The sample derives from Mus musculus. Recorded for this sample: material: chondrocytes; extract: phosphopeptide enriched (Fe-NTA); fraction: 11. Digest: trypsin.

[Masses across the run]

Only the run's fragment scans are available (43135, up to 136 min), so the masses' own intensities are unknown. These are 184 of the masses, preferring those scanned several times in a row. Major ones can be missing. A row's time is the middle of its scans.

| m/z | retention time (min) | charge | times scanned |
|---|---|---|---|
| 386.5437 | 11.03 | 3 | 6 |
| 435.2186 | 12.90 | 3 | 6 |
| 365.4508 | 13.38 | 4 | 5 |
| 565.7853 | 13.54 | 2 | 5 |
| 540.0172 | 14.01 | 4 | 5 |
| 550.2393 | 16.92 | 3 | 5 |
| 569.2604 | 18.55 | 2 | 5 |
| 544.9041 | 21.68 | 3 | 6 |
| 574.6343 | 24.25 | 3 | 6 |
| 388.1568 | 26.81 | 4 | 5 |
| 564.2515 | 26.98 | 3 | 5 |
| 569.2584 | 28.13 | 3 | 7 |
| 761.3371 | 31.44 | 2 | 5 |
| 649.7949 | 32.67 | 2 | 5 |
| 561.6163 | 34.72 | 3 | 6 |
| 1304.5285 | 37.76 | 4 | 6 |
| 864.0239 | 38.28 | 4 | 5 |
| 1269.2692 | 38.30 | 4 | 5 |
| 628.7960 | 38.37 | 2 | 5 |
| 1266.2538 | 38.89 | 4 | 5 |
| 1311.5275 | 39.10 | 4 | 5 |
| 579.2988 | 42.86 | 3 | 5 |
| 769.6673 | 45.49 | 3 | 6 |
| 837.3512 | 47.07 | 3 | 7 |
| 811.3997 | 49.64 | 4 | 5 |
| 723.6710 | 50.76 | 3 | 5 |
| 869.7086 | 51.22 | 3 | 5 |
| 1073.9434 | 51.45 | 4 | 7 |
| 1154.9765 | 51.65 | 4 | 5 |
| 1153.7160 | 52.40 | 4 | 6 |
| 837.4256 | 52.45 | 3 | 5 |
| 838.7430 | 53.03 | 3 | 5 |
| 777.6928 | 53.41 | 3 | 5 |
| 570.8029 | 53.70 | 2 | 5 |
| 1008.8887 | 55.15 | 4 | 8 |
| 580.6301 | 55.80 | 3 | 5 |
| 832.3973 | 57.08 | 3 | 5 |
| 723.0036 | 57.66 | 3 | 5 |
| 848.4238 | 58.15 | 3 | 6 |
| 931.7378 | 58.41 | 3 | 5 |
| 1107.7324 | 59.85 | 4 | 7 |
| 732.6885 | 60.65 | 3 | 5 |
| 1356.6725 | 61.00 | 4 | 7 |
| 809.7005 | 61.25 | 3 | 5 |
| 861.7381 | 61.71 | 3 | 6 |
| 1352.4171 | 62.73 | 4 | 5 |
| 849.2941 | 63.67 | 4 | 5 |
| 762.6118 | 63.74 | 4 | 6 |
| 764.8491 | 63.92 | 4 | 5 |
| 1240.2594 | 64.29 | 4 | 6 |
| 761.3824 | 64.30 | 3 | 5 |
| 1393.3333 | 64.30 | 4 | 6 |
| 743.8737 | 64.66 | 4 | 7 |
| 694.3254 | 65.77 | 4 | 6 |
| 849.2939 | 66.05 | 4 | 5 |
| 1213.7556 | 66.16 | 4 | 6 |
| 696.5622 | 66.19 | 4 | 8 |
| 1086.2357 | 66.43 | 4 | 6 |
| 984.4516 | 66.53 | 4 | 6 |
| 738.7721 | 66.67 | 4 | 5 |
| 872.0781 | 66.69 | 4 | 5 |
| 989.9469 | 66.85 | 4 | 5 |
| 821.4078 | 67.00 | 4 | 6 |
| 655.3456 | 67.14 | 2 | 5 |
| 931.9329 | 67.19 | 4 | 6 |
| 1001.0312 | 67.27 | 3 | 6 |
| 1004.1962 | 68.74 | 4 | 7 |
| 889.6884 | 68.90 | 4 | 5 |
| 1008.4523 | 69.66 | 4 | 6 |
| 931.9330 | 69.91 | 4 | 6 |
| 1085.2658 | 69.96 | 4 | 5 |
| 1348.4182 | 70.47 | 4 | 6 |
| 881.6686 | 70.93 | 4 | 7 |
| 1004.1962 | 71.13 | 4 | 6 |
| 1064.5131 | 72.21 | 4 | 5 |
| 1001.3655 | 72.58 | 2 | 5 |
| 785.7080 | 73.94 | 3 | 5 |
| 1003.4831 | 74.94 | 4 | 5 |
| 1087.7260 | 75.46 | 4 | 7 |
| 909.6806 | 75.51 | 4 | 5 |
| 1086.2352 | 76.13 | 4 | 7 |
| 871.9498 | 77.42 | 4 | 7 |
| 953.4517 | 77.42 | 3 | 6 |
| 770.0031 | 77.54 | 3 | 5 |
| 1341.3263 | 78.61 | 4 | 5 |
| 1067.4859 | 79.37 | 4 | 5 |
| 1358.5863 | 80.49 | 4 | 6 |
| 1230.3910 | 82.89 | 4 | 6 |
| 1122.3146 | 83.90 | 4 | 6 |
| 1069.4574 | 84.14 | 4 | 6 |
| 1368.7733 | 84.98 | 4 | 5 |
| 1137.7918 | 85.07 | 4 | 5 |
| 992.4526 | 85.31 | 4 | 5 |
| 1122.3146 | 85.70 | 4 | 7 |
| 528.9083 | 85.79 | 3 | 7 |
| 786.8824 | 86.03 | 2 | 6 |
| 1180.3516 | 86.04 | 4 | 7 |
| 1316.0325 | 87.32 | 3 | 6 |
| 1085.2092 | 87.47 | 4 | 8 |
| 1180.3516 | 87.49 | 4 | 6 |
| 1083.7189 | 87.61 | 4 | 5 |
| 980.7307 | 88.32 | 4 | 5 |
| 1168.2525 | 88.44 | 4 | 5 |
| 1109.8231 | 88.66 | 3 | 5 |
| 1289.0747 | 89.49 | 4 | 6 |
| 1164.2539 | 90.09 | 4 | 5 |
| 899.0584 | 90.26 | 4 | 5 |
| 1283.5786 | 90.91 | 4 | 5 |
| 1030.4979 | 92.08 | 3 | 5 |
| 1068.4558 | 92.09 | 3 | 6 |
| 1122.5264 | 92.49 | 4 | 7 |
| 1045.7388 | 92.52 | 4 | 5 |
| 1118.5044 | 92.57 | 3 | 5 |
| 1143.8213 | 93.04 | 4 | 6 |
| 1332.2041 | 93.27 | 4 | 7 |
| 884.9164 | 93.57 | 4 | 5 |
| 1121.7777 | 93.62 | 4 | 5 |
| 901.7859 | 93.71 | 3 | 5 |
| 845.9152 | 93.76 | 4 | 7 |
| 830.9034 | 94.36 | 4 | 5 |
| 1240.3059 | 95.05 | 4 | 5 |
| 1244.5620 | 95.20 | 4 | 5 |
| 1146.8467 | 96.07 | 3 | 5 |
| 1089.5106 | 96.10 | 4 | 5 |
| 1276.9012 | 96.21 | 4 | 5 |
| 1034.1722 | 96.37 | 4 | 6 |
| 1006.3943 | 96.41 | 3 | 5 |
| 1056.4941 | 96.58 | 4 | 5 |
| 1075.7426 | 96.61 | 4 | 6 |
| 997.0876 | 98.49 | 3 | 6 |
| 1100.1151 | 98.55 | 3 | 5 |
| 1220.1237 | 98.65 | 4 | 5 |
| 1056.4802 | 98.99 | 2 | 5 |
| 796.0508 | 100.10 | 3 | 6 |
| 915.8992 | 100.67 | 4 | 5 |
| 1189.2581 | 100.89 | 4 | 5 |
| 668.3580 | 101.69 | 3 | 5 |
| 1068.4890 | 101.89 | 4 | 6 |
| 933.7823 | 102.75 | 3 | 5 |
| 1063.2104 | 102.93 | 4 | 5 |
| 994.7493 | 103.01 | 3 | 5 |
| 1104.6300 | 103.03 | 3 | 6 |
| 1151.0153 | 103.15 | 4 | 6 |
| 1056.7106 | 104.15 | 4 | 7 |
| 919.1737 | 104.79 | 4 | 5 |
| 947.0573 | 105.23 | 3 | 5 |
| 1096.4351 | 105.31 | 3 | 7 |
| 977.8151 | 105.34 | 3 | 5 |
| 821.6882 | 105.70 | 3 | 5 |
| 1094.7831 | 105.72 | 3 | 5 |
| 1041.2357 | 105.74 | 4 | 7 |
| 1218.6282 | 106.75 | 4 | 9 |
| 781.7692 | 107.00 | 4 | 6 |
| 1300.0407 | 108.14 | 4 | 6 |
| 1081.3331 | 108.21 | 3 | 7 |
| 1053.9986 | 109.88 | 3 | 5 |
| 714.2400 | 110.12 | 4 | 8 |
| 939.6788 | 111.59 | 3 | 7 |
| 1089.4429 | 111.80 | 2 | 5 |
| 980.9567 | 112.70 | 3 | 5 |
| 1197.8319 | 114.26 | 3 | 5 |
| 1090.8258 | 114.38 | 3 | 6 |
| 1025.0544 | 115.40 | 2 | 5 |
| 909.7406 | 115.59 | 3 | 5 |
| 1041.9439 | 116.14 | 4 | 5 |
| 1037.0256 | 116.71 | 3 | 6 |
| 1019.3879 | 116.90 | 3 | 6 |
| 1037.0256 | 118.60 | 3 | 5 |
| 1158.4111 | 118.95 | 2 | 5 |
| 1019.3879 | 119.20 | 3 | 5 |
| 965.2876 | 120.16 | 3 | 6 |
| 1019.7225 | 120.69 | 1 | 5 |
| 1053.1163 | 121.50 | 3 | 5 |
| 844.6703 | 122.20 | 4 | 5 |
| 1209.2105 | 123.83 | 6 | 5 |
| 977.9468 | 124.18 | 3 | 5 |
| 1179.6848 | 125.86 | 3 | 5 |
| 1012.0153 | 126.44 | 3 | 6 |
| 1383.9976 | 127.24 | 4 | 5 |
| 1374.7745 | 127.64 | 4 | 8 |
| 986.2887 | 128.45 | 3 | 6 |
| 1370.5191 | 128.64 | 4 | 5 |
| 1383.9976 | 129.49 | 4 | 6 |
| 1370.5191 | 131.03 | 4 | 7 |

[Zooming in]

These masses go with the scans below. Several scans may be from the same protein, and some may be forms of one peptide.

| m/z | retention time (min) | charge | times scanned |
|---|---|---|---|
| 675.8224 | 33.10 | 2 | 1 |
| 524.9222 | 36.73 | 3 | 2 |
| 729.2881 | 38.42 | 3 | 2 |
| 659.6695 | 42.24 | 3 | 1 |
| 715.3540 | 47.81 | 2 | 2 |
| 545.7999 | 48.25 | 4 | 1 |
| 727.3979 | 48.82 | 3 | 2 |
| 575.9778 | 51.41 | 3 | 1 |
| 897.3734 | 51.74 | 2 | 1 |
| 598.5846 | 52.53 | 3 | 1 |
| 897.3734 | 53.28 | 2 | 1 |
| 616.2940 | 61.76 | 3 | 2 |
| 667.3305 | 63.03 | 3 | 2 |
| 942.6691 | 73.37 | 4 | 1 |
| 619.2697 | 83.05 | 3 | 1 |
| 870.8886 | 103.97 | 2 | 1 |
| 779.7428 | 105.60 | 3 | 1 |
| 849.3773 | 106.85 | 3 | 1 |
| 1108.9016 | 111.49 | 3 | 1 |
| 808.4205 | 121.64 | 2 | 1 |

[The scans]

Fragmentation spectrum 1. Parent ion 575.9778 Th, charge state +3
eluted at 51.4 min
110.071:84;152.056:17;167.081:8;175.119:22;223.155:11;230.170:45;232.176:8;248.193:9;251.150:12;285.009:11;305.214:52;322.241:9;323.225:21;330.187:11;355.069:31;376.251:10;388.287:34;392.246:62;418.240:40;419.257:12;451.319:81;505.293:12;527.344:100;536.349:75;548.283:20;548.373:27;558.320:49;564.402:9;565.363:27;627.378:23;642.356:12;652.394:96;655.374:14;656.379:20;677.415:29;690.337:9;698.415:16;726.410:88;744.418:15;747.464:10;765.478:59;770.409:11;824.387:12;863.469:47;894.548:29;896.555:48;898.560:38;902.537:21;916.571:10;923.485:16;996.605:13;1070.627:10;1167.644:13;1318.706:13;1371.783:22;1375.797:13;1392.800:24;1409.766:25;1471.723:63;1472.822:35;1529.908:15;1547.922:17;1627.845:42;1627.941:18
Fragment assignments: 110.071 is immonium H, 305.214 is whole tag, 392.246 is b1+, 451.319 is y1+, 558.320 is b3-H3PO4+, 565.363 is y2+, 652.394 is y3+, 655.374 is b4-H3PO4+, 726.410 is b5-H3PO4+, 747.464 is y4-H2O+, 765.478 is y4+, 824.387 is b5+, 863.469 is b6-H3PO4+, 902.537 is y5+, 1070.627 is y7+
Rank 1: [TMTpro]-SPS[Phospho]PAHLSNK[TMTpro]
Confidence in the match: confident, 99%

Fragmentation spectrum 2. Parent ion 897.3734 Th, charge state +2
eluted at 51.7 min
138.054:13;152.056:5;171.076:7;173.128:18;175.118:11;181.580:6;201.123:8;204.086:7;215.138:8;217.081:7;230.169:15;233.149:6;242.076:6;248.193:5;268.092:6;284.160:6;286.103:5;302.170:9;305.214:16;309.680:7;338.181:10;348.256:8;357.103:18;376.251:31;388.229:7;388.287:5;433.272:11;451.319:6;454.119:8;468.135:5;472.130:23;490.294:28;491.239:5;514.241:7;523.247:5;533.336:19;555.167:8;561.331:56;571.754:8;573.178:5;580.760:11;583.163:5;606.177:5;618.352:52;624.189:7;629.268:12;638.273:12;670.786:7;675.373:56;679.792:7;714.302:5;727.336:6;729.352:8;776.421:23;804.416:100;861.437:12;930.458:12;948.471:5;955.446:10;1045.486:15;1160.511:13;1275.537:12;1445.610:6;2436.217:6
Fragment assignments: 173.128 is SL-CO internal, 201.123 is SL internal, 215.138 is y2-H2O+, 217.081 is DT internal, 233.149 is y2+, 302.170 is y3-H2O+, 305.214 is whole tag, 348.256 is a1+, 376.251 is b1+, 433.272 is b2+, 490.294 is b3+, 533.336 is a4+, 561.331 is b4+, 618.352 is b5+, 675.373 is b6+, 776.421 is a7+, 804.416 is b7+, 861.437 is b8+, 930.458 is b9-H3PO4+, 1045.486 is b10-H3PO4+, 1160.511 is b11-H3PO4+, 1275.537 is b12-H3PO4+
Rank 1: [TMTpro]-AGGAGGEGS[Phospho]DDDTSLT
Confidence in the match: confident, 99%

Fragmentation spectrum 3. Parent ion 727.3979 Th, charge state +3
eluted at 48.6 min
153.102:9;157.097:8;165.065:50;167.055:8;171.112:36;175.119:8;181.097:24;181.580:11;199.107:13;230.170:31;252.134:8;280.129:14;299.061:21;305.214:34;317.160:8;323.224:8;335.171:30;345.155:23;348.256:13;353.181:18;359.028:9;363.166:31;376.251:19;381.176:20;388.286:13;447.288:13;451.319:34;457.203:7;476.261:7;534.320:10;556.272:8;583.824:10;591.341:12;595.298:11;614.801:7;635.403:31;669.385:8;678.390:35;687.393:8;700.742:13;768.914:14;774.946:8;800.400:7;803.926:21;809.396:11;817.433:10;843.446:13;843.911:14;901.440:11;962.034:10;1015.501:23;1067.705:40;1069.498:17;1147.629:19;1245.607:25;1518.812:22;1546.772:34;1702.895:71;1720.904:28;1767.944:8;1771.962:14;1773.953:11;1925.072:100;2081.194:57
Fragment assignments: 305.214 is whole tag, 348.256 is a1+, 376.251 is b1+, 447.288 is b2+, 451.319 is y1+, 534.320 is b3+, 591.341 is b4+, 774.946 is y9-H3PO4++, 817.433 is b6+, 1015.501 is b8-H3PO4+, 1067.705 is y4+
Rank 1: [TMTpro]-AASGPEES[Phospho]PSK[TMTpro]K[TMTpro]
Confidence in the match: fairly confident, 90%

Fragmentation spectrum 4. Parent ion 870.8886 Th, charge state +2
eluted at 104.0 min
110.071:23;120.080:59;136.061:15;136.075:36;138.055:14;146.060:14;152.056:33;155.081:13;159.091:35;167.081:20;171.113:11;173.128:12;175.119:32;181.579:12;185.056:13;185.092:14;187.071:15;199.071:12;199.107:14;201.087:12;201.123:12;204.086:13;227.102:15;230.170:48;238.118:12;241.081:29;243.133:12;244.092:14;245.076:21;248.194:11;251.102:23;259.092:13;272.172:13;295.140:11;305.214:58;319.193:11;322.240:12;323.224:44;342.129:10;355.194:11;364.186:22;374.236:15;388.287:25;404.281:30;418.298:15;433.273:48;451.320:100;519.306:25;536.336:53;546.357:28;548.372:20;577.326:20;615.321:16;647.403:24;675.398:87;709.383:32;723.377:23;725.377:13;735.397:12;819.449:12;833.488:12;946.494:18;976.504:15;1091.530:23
Fragment assignments: 136.075 is immonium Y, 159.091 is immonium W, 251.102 is y2-H3PO4+, 305.214 is whole tag, 364.186 is y3-H3PO4+, 433.273 is b1+, 546.357 is b2+, 647.403 is a3+, 675.398 is b3+, 976.504 is b5+, 1091.530 is b6+
Rank 1: [TMTpro]-QLEWDDSTLS[Phospho]Y
Confidence in the match: tentative, 50%
Lower-ranked matches: [TMTpro]-QLEWDDSTLSY[Phospho] (doubtful, 30%); [TMTpro]-QLEWDDS[Phospho]TLSY (doubtful, 10%); [TMTpro]-QLEWDDST[Phospho]LSY (doubtful, 5%)
The peaks do not settle the modification site.

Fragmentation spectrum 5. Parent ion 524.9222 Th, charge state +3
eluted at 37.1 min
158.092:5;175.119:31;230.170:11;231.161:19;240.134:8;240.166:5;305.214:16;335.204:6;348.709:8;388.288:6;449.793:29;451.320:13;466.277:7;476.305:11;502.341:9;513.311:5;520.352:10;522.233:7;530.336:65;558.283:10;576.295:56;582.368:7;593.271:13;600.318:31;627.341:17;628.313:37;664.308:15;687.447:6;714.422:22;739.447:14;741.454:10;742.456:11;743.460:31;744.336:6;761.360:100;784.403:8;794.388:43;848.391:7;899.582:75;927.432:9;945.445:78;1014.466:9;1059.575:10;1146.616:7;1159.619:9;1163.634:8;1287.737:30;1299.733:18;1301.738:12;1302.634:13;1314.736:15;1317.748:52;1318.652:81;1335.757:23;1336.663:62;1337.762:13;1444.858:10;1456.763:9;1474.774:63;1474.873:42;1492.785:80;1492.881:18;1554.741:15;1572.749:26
Fragment assignments: 158.092 is y1-NH3+, 175.119 is y1+, 231.161 is b1++, 240.134 is PAA internal, 305.214 is whole tag, 522.233 is y4+, 530.336 is b2-H3PO4+, 593.271 is y5+, 600.318 is a2+, 628.313 is b2+, 664.308 is y6+, 714.422 is b4-H3PO4+, 744.336 is y7-NH3+, 761.360 is y7+, 794.388 is b4-H2O+, 848.391 is y8+, 927.432 is y9-H2O+, 945.445 is y9+, 1014.466 is y10-H3PO4+, 1572.749 is parent+
Rank 1: [TMTpro]-RS[Phospho]PSPAAMSER
Confidence in the match: confident, 99%

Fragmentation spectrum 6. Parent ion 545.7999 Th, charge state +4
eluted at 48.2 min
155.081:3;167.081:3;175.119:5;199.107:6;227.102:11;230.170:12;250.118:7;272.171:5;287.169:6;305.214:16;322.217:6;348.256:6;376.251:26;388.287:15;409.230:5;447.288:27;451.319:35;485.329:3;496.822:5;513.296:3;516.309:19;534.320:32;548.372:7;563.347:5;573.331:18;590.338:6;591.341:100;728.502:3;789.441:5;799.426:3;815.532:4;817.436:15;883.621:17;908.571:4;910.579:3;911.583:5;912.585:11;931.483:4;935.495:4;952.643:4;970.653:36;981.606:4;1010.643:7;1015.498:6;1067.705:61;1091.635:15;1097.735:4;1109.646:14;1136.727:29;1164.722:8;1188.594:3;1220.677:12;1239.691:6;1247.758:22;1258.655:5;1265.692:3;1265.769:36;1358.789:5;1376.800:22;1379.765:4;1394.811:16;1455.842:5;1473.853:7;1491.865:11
Same neutral mass as scan 3, in a different charge state and at about the same time. Shared peaks include that scan's b1+, b2+, b3+, b4+, b6+, y1+ and y4+.
Fragment assignments: 155.081 is GP internal, 199.107 is PE-CO internal, 227.102 is PE internal, 305.214 is whole tag, 348.256 is a1+, 376.251 is b1+, 447.288 is b2+, 451.319 is y1+, 516.309 is b3-H2O+, 534.320 is b3+, 563.347 is a4+, 573.331 is b4-H2O+, 591.341 is b4+, 789.441 is a6+, 799.426 is b6-H2O+, 817.436 is b6+, 883.621 is y2+, 952.643 is y3-H2O+, 970.653 is y3+, 1015.498 is b8-H3PO4+, 1067.705 is y4+, 1136.727 is y5-H3PO4+, 1265.769 is y6-H3PO4+, 1394.811 is y7-H3PO4+, 1491.865 is y8-H3PO4+
Rank 1: [TMTpro]-AASGPEES[Phospho]PSK[TMTpro]K[TMTpro]
Confidence in the match: confident, 99%

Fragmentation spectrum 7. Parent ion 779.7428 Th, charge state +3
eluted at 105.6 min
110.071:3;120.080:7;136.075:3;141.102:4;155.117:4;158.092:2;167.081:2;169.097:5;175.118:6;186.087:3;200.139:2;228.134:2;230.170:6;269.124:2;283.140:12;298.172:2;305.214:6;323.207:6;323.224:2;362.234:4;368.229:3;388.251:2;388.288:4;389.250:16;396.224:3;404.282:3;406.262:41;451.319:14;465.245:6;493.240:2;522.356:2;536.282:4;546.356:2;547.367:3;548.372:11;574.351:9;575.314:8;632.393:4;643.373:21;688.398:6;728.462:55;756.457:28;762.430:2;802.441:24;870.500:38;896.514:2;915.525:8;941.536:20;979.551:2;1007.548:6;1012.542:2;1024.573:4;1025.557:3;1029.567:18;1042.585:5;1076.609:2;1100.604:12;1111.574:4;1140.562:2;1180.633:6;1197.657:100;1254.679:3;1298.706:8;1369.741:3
Fragment assignments: 141.102 is PA-CO internal, 158.092 is y1-NH3+, 169.097 is PA internal, 175.118 is y1+, 186.087 is NA internal, 200.139 is IN-CO internal, 228.134 is IN internal, 283.140 is PAN internal, 305.214 is whole tag, 389.250 is y3+, 396.224 is PANI internal, 406.262 is b1+, 546.356 is a3+, 574.351 is b3+, 575.314 is y5+, 643.373 is b4-H3PO4+, 688.398 is y6+, 756.457 is b5-H3PO4+, 802.441 is y7+, 870.500 is b6-H3PO4+, 915.525 is y8+, 941.536 is b7-H3PO4+, 1012.542 is y9-NH3+, 1029.567 is y9+, 1042.585 is b8-H3PO4+, 1100.604 is y10+, 1140.562 is b8+, 1180.633 is y11-NH3+, 1197.657 is y11+, 1298.706 is y12+, 1369.741 is y13+
Rank 1: [TMTpro]-TPAS[Phospho]INATPANINLADLTR
Confidence in the match: confident, 99%

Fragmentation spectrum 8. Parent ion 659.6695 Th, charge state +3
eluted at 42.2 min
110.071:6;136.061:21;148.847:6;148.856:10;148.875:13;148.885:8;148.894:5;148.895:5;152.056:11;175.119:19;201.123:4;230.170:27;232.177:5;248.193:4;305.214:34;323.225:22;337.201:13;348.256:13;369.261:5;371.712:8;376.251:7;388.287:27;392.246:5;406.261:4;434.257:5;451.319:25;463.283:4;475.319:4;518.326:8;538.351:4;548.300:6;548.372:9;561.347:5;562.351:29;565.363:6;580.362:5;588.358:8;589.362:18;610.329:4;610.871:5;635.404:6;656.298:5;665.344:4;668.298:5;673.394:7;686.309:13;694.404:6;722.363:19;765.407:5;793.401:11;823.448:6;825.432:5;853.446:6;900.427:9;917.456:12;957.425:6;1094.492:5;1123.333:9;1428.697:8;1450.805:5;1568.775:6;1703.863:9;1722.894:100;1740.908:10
Fragment assignments: 305.214 is whole tag, 337.201 is b3++, 371.712 is b4-H3PO4++, 451.319 is y1+, 565.363 is y2+, 673.394 is b3+, 694.404 is y3+, 823.448 is y4+, 1428.697 is b10-H3PO4+
Rank 1: [TMTpro]-RPDS[Phospho]QSVEENK[TMTpro]
Confidence in the match: fairly confident, 85%

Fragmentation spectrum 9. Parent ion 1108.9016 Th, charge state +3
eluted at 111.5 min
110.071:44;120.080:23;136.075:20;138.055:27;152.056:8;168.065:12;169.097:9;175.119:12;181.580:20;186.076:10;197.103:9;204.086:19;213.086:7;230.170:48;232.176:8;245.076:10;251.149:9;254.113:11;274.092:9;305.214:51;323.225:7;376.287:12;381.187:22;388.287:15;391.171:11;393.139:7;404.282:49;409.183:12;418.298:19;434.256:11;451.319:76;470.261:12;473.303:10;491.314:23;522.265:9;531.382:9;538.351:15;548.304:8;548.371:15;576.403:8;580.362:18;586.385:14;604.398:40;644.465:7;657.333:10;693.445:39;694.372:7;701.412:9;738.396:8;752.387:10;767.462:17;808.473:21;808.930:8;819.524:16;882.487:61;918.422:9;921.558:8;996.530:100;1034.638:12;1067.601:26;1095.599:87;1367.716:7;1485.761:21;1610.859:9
Fragment assignments: 110.071 is immonium H, 136.075 is immonium Y, 251.149 is HL internal, 305.214 is whole tag, 376.287 is a1+, 393.139 is YDN internal, 404.282 is b1+, 409.183 is PSSH internal, 451.319 is y1+, 473.303 is b2-H2O+, 491.314 is b2+, 522.265 is PSSHL internal, 576.403 is a3+, 580.362 is y2+, 586.385 is b3-H2O+, 604.398 is b3+, 693.445 is y3+, 752.387 is b11++, 767.462 is b4+, 808.473 is y4+, 808.930 is b12++, 882.487 is b5+, 921.558 is y5+, 996.530 is b6+, 1034.638 is y6+, 1067.601 is a7+, 1095.599 is b7+, 1485.761 is b11-H2O+, 1610.859 is y12-H3PO4+
Rank 1: [TMTpro]-VSIYDNVPSSHLYAS[Phospho]TGDLLDLEK[TMTpro]
Confidence in the match: tentative, 60%
Lower-ranked matches: [TMTpro]-VSIYDNVPSSHLYAST[Phospho]GDLLDLEK[TMTpro] (doubtful, 35%)
The peaks do not settle the modification site.

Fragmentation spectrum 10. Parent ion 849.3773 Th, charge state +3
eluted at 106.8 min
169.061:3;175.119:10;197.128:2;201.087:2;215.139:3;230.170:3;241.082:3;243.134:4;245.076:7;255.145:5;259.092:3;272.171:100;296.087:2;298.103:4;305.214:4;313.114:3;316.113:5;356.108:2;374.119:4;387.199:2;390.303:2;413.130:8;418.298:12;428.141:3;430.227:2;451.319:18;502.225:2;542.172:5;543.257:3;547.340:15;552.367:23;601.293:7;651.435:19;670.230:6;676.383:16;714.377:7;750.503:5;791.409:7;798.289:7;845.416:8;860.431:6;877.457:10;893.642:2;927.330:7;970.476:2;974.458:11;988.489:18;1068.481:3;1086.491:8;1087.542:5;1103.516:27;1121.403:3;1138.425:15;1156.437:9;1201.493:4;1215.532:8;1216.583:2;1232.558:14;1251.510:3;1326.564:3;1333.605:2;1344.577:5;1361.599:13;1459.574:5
Fragment assignments: 175.119 is y1+, 215.139 is EI-CO internal, 241.082 is EE-H2O internal, 243.134 is EI internal, 245.076 is ED internal, 255.145 is y2-NH3+, 259.092 is EE internal, 272.171 is y2+, 305.214 is whole tag, 356.108 is EED-H2O internal, 374.119 is EED internal, 387.199 is y3+, 390.303 is a1+, 418.298 is b1+, 502.225 is y4+, 547.340 is b2+, 601.293 is y5+, 676.383 is b3+, 714.377 is y6+, 791.409 is b4+, 845.416 is y7+, 860.431 is b5-H3PO4+, 974.458 is y8+, 988.489 is b6-H3PO4+, 1087.542 is y9+, 1103.516 is b7-H3PO4+, 1201.493 is b7+, 1216.583 is y10+, 1232.558 is b8-H3PO4+, 1361.599 is b9-H3PO4+, 1459.574 is b9+
Rank 1: [TMTpro]-LEEDS[Phospho]QDEEIEMLVDDPR
Confidence in the match: confident, 99%

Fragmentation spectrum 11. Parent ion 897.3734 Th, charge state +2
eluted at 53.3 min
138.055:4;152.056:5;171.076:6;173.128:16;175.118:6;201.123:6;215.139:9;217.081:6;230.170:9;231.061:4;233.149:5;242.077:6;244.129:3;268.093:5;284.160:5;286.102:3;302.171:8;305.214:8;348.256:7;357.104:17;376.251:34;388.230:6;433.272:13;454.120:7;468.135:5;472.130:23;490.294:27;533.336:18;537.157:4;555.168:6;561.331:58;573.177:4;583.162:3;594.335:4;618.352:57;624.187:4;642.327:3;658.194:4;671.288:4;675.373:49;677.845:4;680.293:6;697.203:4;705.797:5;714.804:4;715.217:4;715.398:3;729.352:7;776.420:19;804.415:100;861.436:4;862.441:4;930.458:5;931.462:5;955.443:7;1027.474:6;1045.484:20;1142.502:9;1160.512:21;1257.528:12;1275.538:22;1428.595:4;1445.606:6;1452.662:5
The same precursor as scan 2, but 2 min later. Recurring here: that scan's b2+, b3+, b4+, b5+, b6+, b7+, b8+ and y2+.
Fragment assignments: 173.128 is SL-CO internal, 201.123 is SL internal, 215.139 is y2-H2O+, 217.081 is DT internal, 231.061 is DD internal, 233.149 is y2+, 302.171 is y3-H2O+, 305.214 is whole tag, 348.256 is a1+, 376.251 is b1+, 433.272 is b2+, 490.294 is b3+, 533.336 is a4+, 561.331 is b4+, 618.352 is b5+, 675.373 is b6+, 776.420 is a7+, 804.415 is b7+, 861.436 is b8+, 862.441 is b8+ isotope, 930.458 is b9-H3PO4+, 931.462 is b9-H3PO4+ isotope, 1045.484 is b10-H3PO4+, 1160.512 is b11-H3PO4+, 1275.538 is b12-H3PO4+
Rank 1: [TMTpro]-AGGAGGEGS[Phospho]DDDTSLT
Confidence in the match: confident, 99%

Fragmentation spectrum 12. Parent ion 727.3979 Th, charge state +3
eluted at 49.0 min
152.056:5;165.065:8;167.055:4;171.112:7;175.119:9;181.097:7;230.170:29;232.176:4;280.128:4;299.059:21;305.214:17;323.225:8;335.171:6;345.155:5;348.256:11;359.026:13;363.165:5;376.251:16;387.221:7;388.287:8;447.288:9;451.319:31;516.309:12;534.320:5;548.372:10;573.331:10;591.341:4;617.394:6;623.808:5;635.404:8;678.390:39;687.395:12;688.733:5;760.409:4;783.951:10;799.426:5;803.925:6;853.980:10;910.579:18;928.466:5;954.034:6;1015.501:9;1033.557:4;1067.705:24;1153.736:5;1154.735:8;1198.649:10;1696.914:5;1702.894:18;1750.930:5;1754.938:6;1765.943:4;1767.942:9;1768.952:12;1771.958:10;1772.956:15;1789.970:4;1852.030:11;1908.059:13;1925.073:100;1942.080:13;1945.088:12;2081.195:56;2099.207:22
The same precursor as scan 3 and at about the same time. A modification may sit on another residue here, which would move the fragments between the two sites. Shared peaks include scan 3's b1+, b2+, y1+ and y4+.
Fragment assignments: 305.214 is whole tag, 348.256 is a1+, 376.251 is b1+, 447.288 is b2+, 451.319 is y1+, 516.309 is b3-H3PO4+, 573.331 is b4-H3PO4+, 617.394 is PSK[TMTpro] internal, 783.951 is y9++, 799.426 is b6-H3PO4+, 853.980 is y11-H3PO4++, 928.466 is b7-H3PO4+, 1015.501 is b8-H3PO4+, 1067.705 is y4+, 1154.735 is y5+
Rank 1: [TMTpro]-AAS[Phospho]GPEESPSK[TMTpro]K[TMTpro]
Confidence in the match: fairly confident, 85%
Lower-ranked matches: [TMTpro]-AASGPEES[Phospho]PSK[TMTpro]K[TMTpro] (doubtful, 15%)
The peaks do not settle the modification site.

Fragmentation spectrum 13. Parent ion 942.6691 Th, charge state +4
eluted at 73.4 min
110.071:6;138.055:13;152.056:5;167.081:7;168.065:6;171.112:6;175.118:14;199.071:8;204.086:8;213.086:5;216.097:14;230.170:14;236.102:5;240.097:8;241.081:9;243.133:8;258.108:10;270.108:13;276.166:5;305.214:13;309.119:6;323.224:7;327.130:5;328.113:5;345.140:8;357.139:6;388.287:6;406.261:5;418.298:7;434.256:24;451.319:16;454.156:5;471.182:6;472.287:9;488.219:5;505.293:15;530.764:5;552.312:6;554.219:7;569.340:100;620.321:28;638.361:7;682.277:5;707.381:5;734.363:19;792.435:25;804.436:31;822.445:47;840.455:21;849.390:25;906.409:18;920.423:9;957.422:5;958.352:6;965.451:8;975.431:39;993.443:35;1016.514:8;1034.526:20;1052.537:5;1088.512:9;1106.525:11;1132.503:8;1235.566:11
Fragment assignments: 175.118 is y1+, 213.086 is PD internal, 216.097 is SQ internal, 240.097 is QE-H2O internal, 243.133 is LE internal, 258.108 is QE internal, 270.108 is PGD internal, 276.166 is y2+, 305.214 is whole tag, 327.130 is ESQ-H2O internal, 345.140 is ESQ internal, 357.139 is PGDS internal, 406.261 is a1+, 434.256 is b1+, 471.182 is PGDSN internal, 472.287 is y4+, 505.293 is b2+, 552.312 is y5-NH3+, 569.340 is y5+, 620.321 is b3+, 638.361 is y6-H2O+, 734.363 is b4+, 822.445 is y8-H3PO4+, 849.390 is b5+, 906.409 is b6+, 920.423 is y8+, 965.451 is a7+, 975.431 is b7-H2O+, 993.443 is b7+, 1034.526 is y10-H3PO4+, 1088.512 is b8-H2O+, 1106.525 is b8+, 1132.503 is y10+, 1235.566 is b9+
Rank 1: [TMTpro]-EADNN[Deamidated]GSLESQELPTPGDSNM[Oxidation]QPDPS[Phospho]SPPVTR
Confidence in the match: fairly confident, 90%

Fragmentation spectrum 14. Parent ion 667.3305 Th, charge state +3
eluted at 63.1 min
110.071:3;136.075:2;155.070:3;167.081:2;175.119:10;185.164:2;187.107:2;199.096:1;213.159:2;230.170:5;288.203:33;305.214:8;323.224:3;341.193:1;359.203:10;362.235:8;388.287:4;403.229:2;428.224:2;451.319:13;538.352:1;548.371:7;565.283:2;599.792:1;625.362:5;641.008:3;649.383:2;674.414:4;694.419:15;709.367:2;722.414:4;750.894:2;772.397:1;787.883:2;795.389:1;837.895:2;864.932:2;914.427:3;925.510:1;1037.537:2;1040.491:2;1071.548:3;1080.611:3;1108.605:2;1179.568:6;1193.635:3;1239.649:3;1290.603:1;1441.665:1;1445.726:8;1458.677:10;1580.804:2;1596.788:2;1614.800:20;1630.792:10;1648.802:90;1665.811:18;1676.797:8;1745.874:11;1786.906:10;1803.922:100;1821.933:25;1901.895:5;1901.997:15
Fragment assignments: 110.071 is immonium H, 175.119 is y1+, 288.203 is y2+, 305.214 is whole tag, 403.229 is y3+, 709.367 is b4+, 1037.537 is y9-H3PO4+, 1071.548 is b7-H3PO4+, 1193.635 is y10-H3PO4+, 1614.800 is b12-H3PO4+
Rank 1: [TMTpro]-TSTDRHS[Phospho]LSLDDIR
Confidence in the match: tentative, 50%
Lower-ranked matches: [TMTpro]-TSTDRHSLS[Phospho]LDDIR (doubtful, 35%)
The peaks do not settle the modification site.

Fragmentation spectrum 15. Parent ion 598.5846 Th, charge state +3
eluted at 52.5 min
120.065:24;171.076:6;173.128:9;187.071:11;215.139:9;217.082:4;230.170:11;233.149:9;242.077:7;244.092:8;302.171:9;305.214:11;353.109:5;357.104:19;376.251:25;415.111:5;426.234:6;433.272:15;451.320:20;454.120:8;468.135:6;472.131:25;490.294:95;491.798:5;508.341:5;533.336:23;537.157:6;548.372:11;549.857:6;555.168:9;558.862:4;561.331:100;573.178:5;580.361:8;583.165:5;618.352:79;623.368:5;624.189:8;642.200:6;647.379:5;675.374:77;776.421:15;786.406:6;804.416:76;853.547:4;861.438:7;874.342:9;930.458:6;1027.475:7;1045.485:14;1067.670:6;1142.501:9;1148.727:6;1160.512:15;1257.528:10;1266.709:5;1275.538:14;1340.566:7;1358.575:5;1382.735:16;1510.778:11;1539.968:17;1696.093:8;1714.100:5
The same neutral mass as scan 2, at another charge. Recurring here: that scan's b2+, b3+, b4+, b5+, b6+, b7+, b8+ and y2+.
Fragment assignments: 120.065 is y1+, 187.071 is GE internal, 215.139 is y2-H2O+, 217.082 is DT internal, 233.149 is y2+, 244.092 is GGE internal, 302.171 is y3-H2O+, 305.214 is whole tag, 376.251 is b1+, 433.272 is b2+, 490.294 is b3+, 533.336 is a4+, 561.331 is b4+, 618.352 is b5+, 647.379 is a6+, 675.374 is b6+, 776.421 is a7+, 786.406 is b7-H2O+, 804.416 is b7+, 861.438 is b8+, 930.458 is b9-H3PO4+, 1045.485 is b10-H3PO4+, 1160.512 is b11-H3PO4+, 1275.538 is b12-H3PO4+
Rank 1: [TMTpro]-AGGAGGEGS[Phospho]DDDTSLT
Confidence in the match: fairly confident, 95%

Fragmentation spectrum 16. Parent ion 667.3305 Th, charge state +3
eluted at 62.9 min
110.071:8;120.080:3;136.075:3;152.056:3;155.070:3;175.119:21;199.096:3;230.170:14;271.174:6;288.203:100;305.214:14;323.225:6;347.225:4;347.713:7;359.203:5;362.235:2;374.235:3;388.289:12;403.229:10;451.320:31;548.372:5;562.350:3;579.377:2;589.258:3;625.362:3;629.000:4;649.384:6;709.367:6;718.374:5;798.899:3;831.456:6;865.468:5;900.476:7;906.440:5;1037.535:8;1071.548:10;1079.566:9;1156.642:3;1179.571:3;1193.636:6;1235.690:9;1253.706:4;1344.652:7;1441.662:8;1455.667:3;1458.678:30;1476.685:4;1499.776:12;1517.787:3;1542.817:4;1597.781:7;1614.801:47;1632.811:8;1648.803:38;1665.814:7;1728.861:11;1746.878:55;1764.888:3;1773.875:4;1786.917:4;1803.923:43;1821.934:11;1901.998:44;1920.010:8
Fragment assignments: 110.071 is immonium H, 175.119 is y1+, 271.174 is y2-NH3+, 288.203 is y2+, 305.214 is whole tag, 403.229 is y3+, 709.367 is b4+, 718.374 is y6+, 831.456 is y7+, 865.468 is b5+, 900.476 is y8-H3PO4+, 1037.535 is y9-H3PO4+, 1071.548 is b7-H3PO4+, 1193.636 is y10-H3PO4+, 1499.776 is b11-H3PO4+, 1614.801 is b12-H3PO4+
Rank 1: [TMTpro]-TSTDRHS[Phospho]LSLDDIR
Confidence in the match: confident, 99%

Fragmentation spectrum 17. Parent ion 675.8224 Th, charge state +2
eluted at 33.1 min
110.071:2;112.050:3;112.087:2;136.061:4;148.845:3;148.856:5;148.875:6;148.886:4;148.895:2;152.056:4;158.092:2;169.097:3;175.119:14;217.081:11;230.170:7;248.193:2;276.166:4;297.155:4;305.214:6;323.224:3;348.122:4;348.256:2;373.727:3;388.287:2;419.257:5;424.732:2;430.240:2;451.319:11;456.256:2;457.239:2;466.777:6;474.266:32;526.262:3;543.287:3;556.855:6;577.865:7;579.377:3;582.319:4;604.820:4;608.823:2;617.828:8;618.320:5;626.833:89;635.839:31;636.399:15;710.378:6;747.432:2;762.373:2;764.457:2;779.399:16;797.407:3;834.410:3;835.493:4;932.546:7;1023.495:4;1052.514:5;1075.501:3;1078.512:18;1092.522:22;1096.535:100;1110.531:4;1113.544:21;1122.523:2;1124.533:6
Fragment assignments: 112.087 is immonium R-NH3, 158.092 is y1-NH3+, 175.119 is y1+, 276.166 is y2+, 305.214 is whole tag, 419.257 is b1+, 456.256 is y4-H2O+, 457.239 is y4-NH3+, 474.266 is y4+, 543.287 is y5-H3PO4+, 582.319 is b2+, 626.833 is parent-H3PO4++, 710.378 is b3+, 779.399 is b4-H3PO4+, 834.410 is y7-H3PO4+
Rank 1: [TMTpro]-NYQS[Phospho]PTTR
Confidence in the match: confident, 99%

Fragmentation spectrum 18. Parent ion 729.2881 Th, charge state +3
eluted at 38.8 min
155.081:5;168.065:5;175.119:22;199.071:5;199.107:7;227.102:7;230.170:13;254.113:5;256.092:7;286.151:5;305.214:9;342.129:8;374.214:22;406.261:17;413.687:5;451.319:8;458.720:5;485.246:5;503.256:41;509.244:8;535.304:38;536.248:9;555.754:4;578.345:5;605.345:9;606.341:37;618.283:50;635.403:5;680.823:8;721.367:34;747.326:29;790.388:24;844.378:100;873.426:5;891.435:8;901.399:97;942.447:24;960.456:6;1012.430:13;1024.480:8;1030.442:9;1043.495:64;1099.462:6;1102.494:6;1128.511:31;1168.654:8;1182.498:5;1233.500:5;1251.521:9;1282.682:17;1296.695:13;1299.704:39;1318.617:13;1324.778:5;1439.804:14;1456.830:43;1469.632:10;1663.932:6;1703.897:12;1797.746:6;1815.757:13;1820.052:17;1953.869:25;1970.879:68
Fragment assignments: 155.081 is GP internal, 175.119 is y1+, 199.107 is PE-CO internal, 227.102 is PE internal, 286.151 is y2-NH3+, 305.214 is whole tag, 342.129 is PED internal, 374.214 is y3+, 406.261 is b1+, 413.687 is y7-H2O++, 485.246 is y4-H2O+, 503.256 is y4+, 535.304 is b2+, 578.345 is a3+, 606.341 is b3+, 618.283 is y5+, 721.367 is b4+, 747.326 is y6+, 790.388 is b5-H3PO4+, 844.378 is y7+, 891.435 is b6-H3PO4+, 901.399 is y8+, 1012.430 is y9-H2O+, 1030.442 is y9+, 1099.462 is y10-H3PO4+
Rank 1: [TMTpro]-TEADS[Phospho]TS[Phospho]EGPEDEAQR
Confidence in the match: fairly confident, 85%
Lower-ranked matches: [TMTpro]-TEADST[Phospho]S[Phospho]EGPEDEAQR (doubtful, 10%)
The peaks do not settle the modification site.

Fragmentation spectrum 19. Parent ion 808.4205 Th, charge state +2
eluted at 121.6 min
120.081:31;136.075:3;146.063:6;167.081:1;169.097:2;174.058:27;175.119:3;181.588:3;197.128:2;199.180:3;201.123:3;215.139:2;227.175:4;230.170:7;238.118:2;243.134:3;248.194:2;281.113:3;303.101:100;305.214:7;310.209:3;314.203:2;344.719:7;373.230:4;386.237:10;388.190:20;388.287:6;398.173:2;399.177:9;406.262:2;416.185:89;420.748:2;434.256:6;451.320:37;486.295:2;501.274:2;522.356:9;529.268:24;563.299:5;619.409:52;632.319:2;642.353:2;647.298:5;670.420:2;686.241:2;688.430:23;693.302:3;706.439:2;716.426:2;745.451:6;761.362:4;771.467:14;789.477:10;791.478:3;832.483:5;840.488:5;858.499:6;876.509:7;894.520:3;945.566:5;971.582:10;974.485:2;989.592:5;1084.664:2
Fragment assignments: 146.063 is a1+, 169.097 is PA internal, 174.058 is b1+, 199.180 is LI-CO internal, 201.123 is LS internal, 215.139 is EL-CO internal, 227.175 is LI internal, 243.134 is EL internal, 303.101 is b2+, 305.214 is whole tag, 388.190 is a3+, 398.173 is b3-H2O+, 416.185 is b3+, 451.320 is y1+, 501.274 is a4+, 522.356 is y2+, 529.268 is b4+, 619.409 is y3+, 642.353 is b5+, 688.430 is y4-H3PO4+, 789.477 is y5-H3PO4+, 876.509 is y6-H3PO4+, 974.485 is y6+, 989.592 is y7-H3PO4+
Rank 1: [Acetyl]-MELILSTS[Phospho]PAK[TMTpro]
Confidence in the match: fairly confident, 90%
Lower-ranked matches: [Acetyl]-MELILS[Phospho]TSPAK[TMTpro] (doubtful, 5%)
The peaks do not settle the modification site.

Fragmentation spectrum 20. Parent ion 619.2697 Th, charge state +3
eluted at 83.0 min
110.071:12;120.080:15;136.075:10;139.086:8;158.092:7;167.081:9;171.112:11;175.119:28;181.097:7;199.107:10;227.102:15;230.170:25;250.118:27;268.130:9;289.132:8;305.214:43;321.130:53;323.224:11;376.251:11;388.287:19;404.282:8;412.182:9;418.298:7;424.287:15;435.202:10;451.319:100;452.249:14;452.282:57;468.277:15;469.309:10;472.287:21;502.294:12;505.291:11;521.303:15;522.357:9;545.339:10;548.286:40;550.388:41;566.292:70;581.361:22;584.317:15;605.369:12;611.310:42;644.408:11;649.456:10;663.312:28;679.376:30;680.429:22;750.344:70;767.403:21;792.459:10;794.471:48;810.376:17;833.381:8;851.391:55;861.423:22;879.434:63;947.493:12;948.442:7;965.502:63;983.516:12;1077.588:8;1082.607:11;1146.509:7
Fragment assignments: 120.080 is immonium F, 158.092 is y1-NH3+, 175.119 is y1+, 289.132 is y2-NH3+, 305.214 is whole tag, 424.287 is a1+, 435.202 is y3+, 452.282 is b1+, 548.286 is y4+, 584.317 is a2+, 663.312 is y5+, 750.344 is y6+, 810.376 is b4-H3PO4+, 833.381 is y7-H2O+, 851.391 is y7+, 948.442 is y8+, 1146.509 is y10-H3PO4+
Rank 1: [TMTpro]-FC[Carbamidomethyl]ES[Phospho]PTSDLEMR
Confidence in the match: confident, 99%

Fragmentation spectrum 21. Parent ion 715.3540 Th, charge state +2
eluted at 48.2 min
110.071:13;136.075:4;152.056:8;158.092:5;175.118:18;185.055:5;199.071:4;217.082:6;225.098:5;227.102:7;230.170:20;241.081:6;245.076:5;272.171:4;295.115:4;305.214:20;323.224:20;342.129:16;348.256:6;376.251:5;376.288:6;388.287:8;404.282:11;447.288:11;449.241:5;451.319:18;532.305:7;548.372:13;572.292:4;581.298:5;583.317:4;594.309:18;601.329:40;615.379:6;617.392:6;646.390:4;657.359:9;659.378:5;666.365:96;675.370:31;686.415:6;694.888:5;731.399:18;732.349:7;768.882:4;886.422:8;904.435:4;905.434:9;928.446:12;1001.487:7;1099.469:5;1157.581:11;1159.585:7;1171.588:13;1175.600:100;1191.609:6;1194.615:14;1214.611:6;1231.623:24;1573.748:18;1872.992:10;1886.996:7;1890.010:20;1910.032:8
Fragment assignments: 158.092 is y1-NH3+, 175.118 is y1+, 305.214 is whole tag, 376.288 is a1+, 404.282 is b1+, 583.317 is y5-H2O+, 601.329 is y5+, 666.365 is parent-H3PO4++, 731.399 is b5-H3PO4+, 928.446 is y9-H3PO4+
Rank 1: [TMTpro]-VSNGS[Phospho]PSLER
Confidence in the match: fairly confident, 85%

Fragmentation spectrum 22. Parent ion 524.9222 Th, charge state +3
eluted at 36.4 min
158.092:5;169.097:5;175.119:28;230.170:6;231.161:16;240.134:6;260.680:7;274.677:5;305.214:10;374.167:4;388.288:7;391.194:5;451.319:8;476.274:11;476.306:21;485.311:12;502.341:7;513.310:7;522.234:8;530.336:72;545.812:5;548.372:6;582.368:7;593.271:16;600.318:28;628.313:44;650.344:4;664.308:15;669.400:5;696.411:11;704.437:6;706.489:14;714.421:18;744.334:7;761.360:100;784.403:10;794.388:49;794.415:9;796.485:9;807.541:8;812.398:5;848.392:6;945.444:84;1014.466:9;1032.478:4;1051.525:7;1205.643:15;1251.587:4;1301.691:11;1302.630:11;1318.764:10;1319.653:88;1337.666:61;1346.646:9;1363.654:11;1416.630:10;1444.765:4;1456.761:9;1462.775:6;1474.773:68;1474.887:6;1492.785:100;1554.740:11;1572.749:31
Same precursor as scan 5. Recurring here: scan 5's b2+, y1+, y4+, y5+, y6+, y7+, y8+ and y9+.
Fragment assignments: 158.092 is y1-NH3+, 169.097 is PA internal, 175.119 is y1+, 231.161 is b1++, 240.134 is PAA internal, 305.214 is whole tag, 374.167 is y3-NH3+, 391.194 is y3+, 522.234 is y4+, 530.336 is b2-H3PO4+, 593.271 is y5+, 600.318 is a2+, 628.313 is b2+, 664.308 is y6+, 714.421 is b4-H3PO4+, 744.334 is y7-NH3+, 761.360 is y7+, 784.403 is a4+, 794.388 is b4-H2O+, 812.398 is b4+, 848.392 is y8+, 945.444 is y9+, 1014.466 is y10-H3PO4+, 1051.525 is b7+, 1251.587 is b9-H2O+, 1572.749 is parent+
Rank 1: [TMTpro]-RS[Phospho]PSPAAMSER
Confidence in the match: confident, 99%

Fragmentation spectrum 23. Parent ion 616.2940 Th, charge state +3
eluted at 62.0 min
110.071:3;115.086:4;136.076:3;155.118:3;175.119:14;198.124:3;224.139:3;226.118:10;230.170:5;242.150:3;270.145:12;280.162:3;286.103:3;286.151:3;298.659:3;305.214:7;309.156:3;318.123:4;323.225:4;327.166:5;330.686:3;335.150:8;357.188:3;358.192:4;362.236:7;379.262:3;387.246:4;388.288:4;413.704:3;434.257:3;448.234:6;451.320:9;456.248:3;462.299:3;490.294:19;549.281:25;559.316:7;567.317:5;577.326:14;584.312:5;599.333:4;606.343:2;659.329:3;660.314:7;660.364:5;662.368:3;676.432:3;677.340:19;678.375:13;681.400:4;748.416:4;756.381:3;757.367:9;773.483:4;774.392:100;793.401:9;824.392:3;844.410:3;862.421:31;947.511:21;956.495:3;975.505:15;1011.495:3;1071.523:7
Fragment assignments: 175.119 is y1+, 198.124 is PQ-CO internal, 226.118 is PQ internal, 305.214 is whole tag, 309.156 is PQT-H2O internal, 318.123 is y2-NH3+, 327.166 is PQT internal, 335.150 is y2+, 362.236 is b1+, 448.234 is y3+, 462.299 is a2+, 490.294 is b2+, 549.281 is y4+, 559.316 is b3-H2O+, 577.326 is b3+, 659.329 is y5-H2O+, 660.314 is y5-NH3+, 660.364 is b4-H2O+, 677.340 is y5+, 678.375 is b4+, 756.381 is y6-H2O+, 757.367 is y6-NH3+, 774.392 is y6+, 793.401 is b5+, 862.421 is b6-H3PO4+, 956.495 is y8-H3PO4+, 975.505 is b7-H3PO4+, 1071.523 is y9-H3PO4+
Rank 1: [TMTpro]-GQSTDS[Phospho]LPQTIC[Carbamidomethyl]R
Confidence in the match: confident, 99%

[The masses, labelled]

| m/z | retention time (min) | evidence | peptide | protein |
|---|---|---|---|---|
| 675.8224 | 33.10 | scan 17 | [TMTpro]-NYQS[Phospho]PTTR | Prr14 |
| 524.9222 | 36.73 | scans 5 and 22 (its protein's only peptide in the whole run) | [TMTpro]-RS[Phospho]PSPAAMSER | Vcf1 (rests on one peptide) |
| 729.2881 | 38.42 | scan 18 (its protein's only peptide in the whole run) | [TMTpro]-TEADS[Phospho]TS[Phospho]EGPEDEAQR (site uncertain) | Inf2 (rests on one peptide) |
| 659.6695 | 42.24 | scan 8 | [TMTpro]-RPDS[Phospho]QSVEENK[TMTpro] | Znf608 |
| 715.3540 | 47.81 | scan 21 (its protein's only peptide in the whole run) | [TMTpro]-VSNGS[Phospho]PSLER | Cdkn1b (rests on one peptide) |
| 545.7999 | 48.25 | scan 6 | [TMTpro]-AASGPEES[Phospho]PSK[TMTpro]K[TMTpro] | Prr14 |
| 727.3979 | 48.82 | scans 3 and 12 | [TMTpro]-AASGPEES[Phospho]PSK[TMTpro]K[TMTpro] | Prr14 |
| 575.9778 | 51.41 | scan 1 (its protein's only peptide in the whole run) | [TMTpro]-SPS[Phospho]PAHLSNK[TMTpro] | Tcf7l1 (rests on one peptide) |
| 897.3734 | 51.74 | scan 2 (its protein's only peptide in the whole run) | [TMTpro]-AGGAGGEGS[Phospho]DDDTSLT | Stard10 (rests on one peptide) |
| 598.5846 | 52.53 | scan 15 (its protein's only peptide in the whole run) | [TMTpro]-AGGAGGEGS[Phospho]DDDTSLT | Stard10 (rests on one peptide) |
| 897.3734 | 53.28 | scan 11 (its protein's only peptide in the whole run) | [TMTpro]-AGGAGGEGS[Phospho]DDDTSLT | Stard10 (rests on one peptide) |
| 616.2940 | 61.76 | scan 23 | [TMTpro]-GQSTDS[Phospho]LPQTIC[Carbamidomethyl]R | Frmd6 |
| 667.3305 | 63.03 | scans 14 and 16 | [TMTpro]-TSTDRHS[Phospho]LSLDDIR | Frmd6 |
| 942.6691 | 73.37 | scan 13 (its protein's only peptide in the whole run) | [TMTpro]-EADNN[Deamidated]GSLESQELPTPGDSNM[Oxidation]QPDPS[Phospho]SPPVTR | Mical1 (rests on one peptide) |
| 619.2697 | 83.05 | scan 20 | [TMTpro]-FC[Carbamidomethyl]ES[Phospho]PTSDLEMR | Znf608 |
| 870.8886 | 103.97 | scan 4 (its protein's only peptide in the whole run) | [TMTpro]-QLEWDDSTLS[Phospho]Y (site uncertain) | Clstn1 (rests on one peptide) |
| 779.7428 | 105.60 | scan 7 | [TMTpro]-TPAS[Phospho]INATPANINLADLTR | Supt6h |
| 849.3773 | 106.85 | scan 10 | [TMTpro]-LEEDS[Phospho]QDEEIEMLVDDPR | Frmd6 |
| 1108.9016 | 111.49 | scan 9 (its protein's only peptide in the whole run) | [TMTpro]-VSIYDNVPSSHLYAS[Phospho]TGDLLDLEK[TMTpro] (site uncertain) | Stard13 (rests on one peptide) |
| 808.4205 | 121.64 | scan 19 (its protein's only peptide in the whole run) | [Acetyl]-MELILSTS[Phospho]PAK[TMTpro] (site uncertain) | Naa80 (rests on one peptide) |

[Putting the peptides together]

- Scans 3, 6, 12 and 17: 2 peptides of Proline-rich protein 14 (Prr14, Q7TPN9). These scans cover residues 133-144 and 513-520 of its 612 residues.
- Scans 8 and 20: 2 peptides of Zinc finger protein 608 (Znf608, Q56A10). These scans cover residues 417-428 and 1299-1309 of its 1511 residues.
- Scans 10, 14, 16 and 23: 3 peptides of FERM domain-containing protein 6 (Frmd6, Q8C0V9). These scans cover residues 446-463, 520-532 and 536-549 of its 622 residues.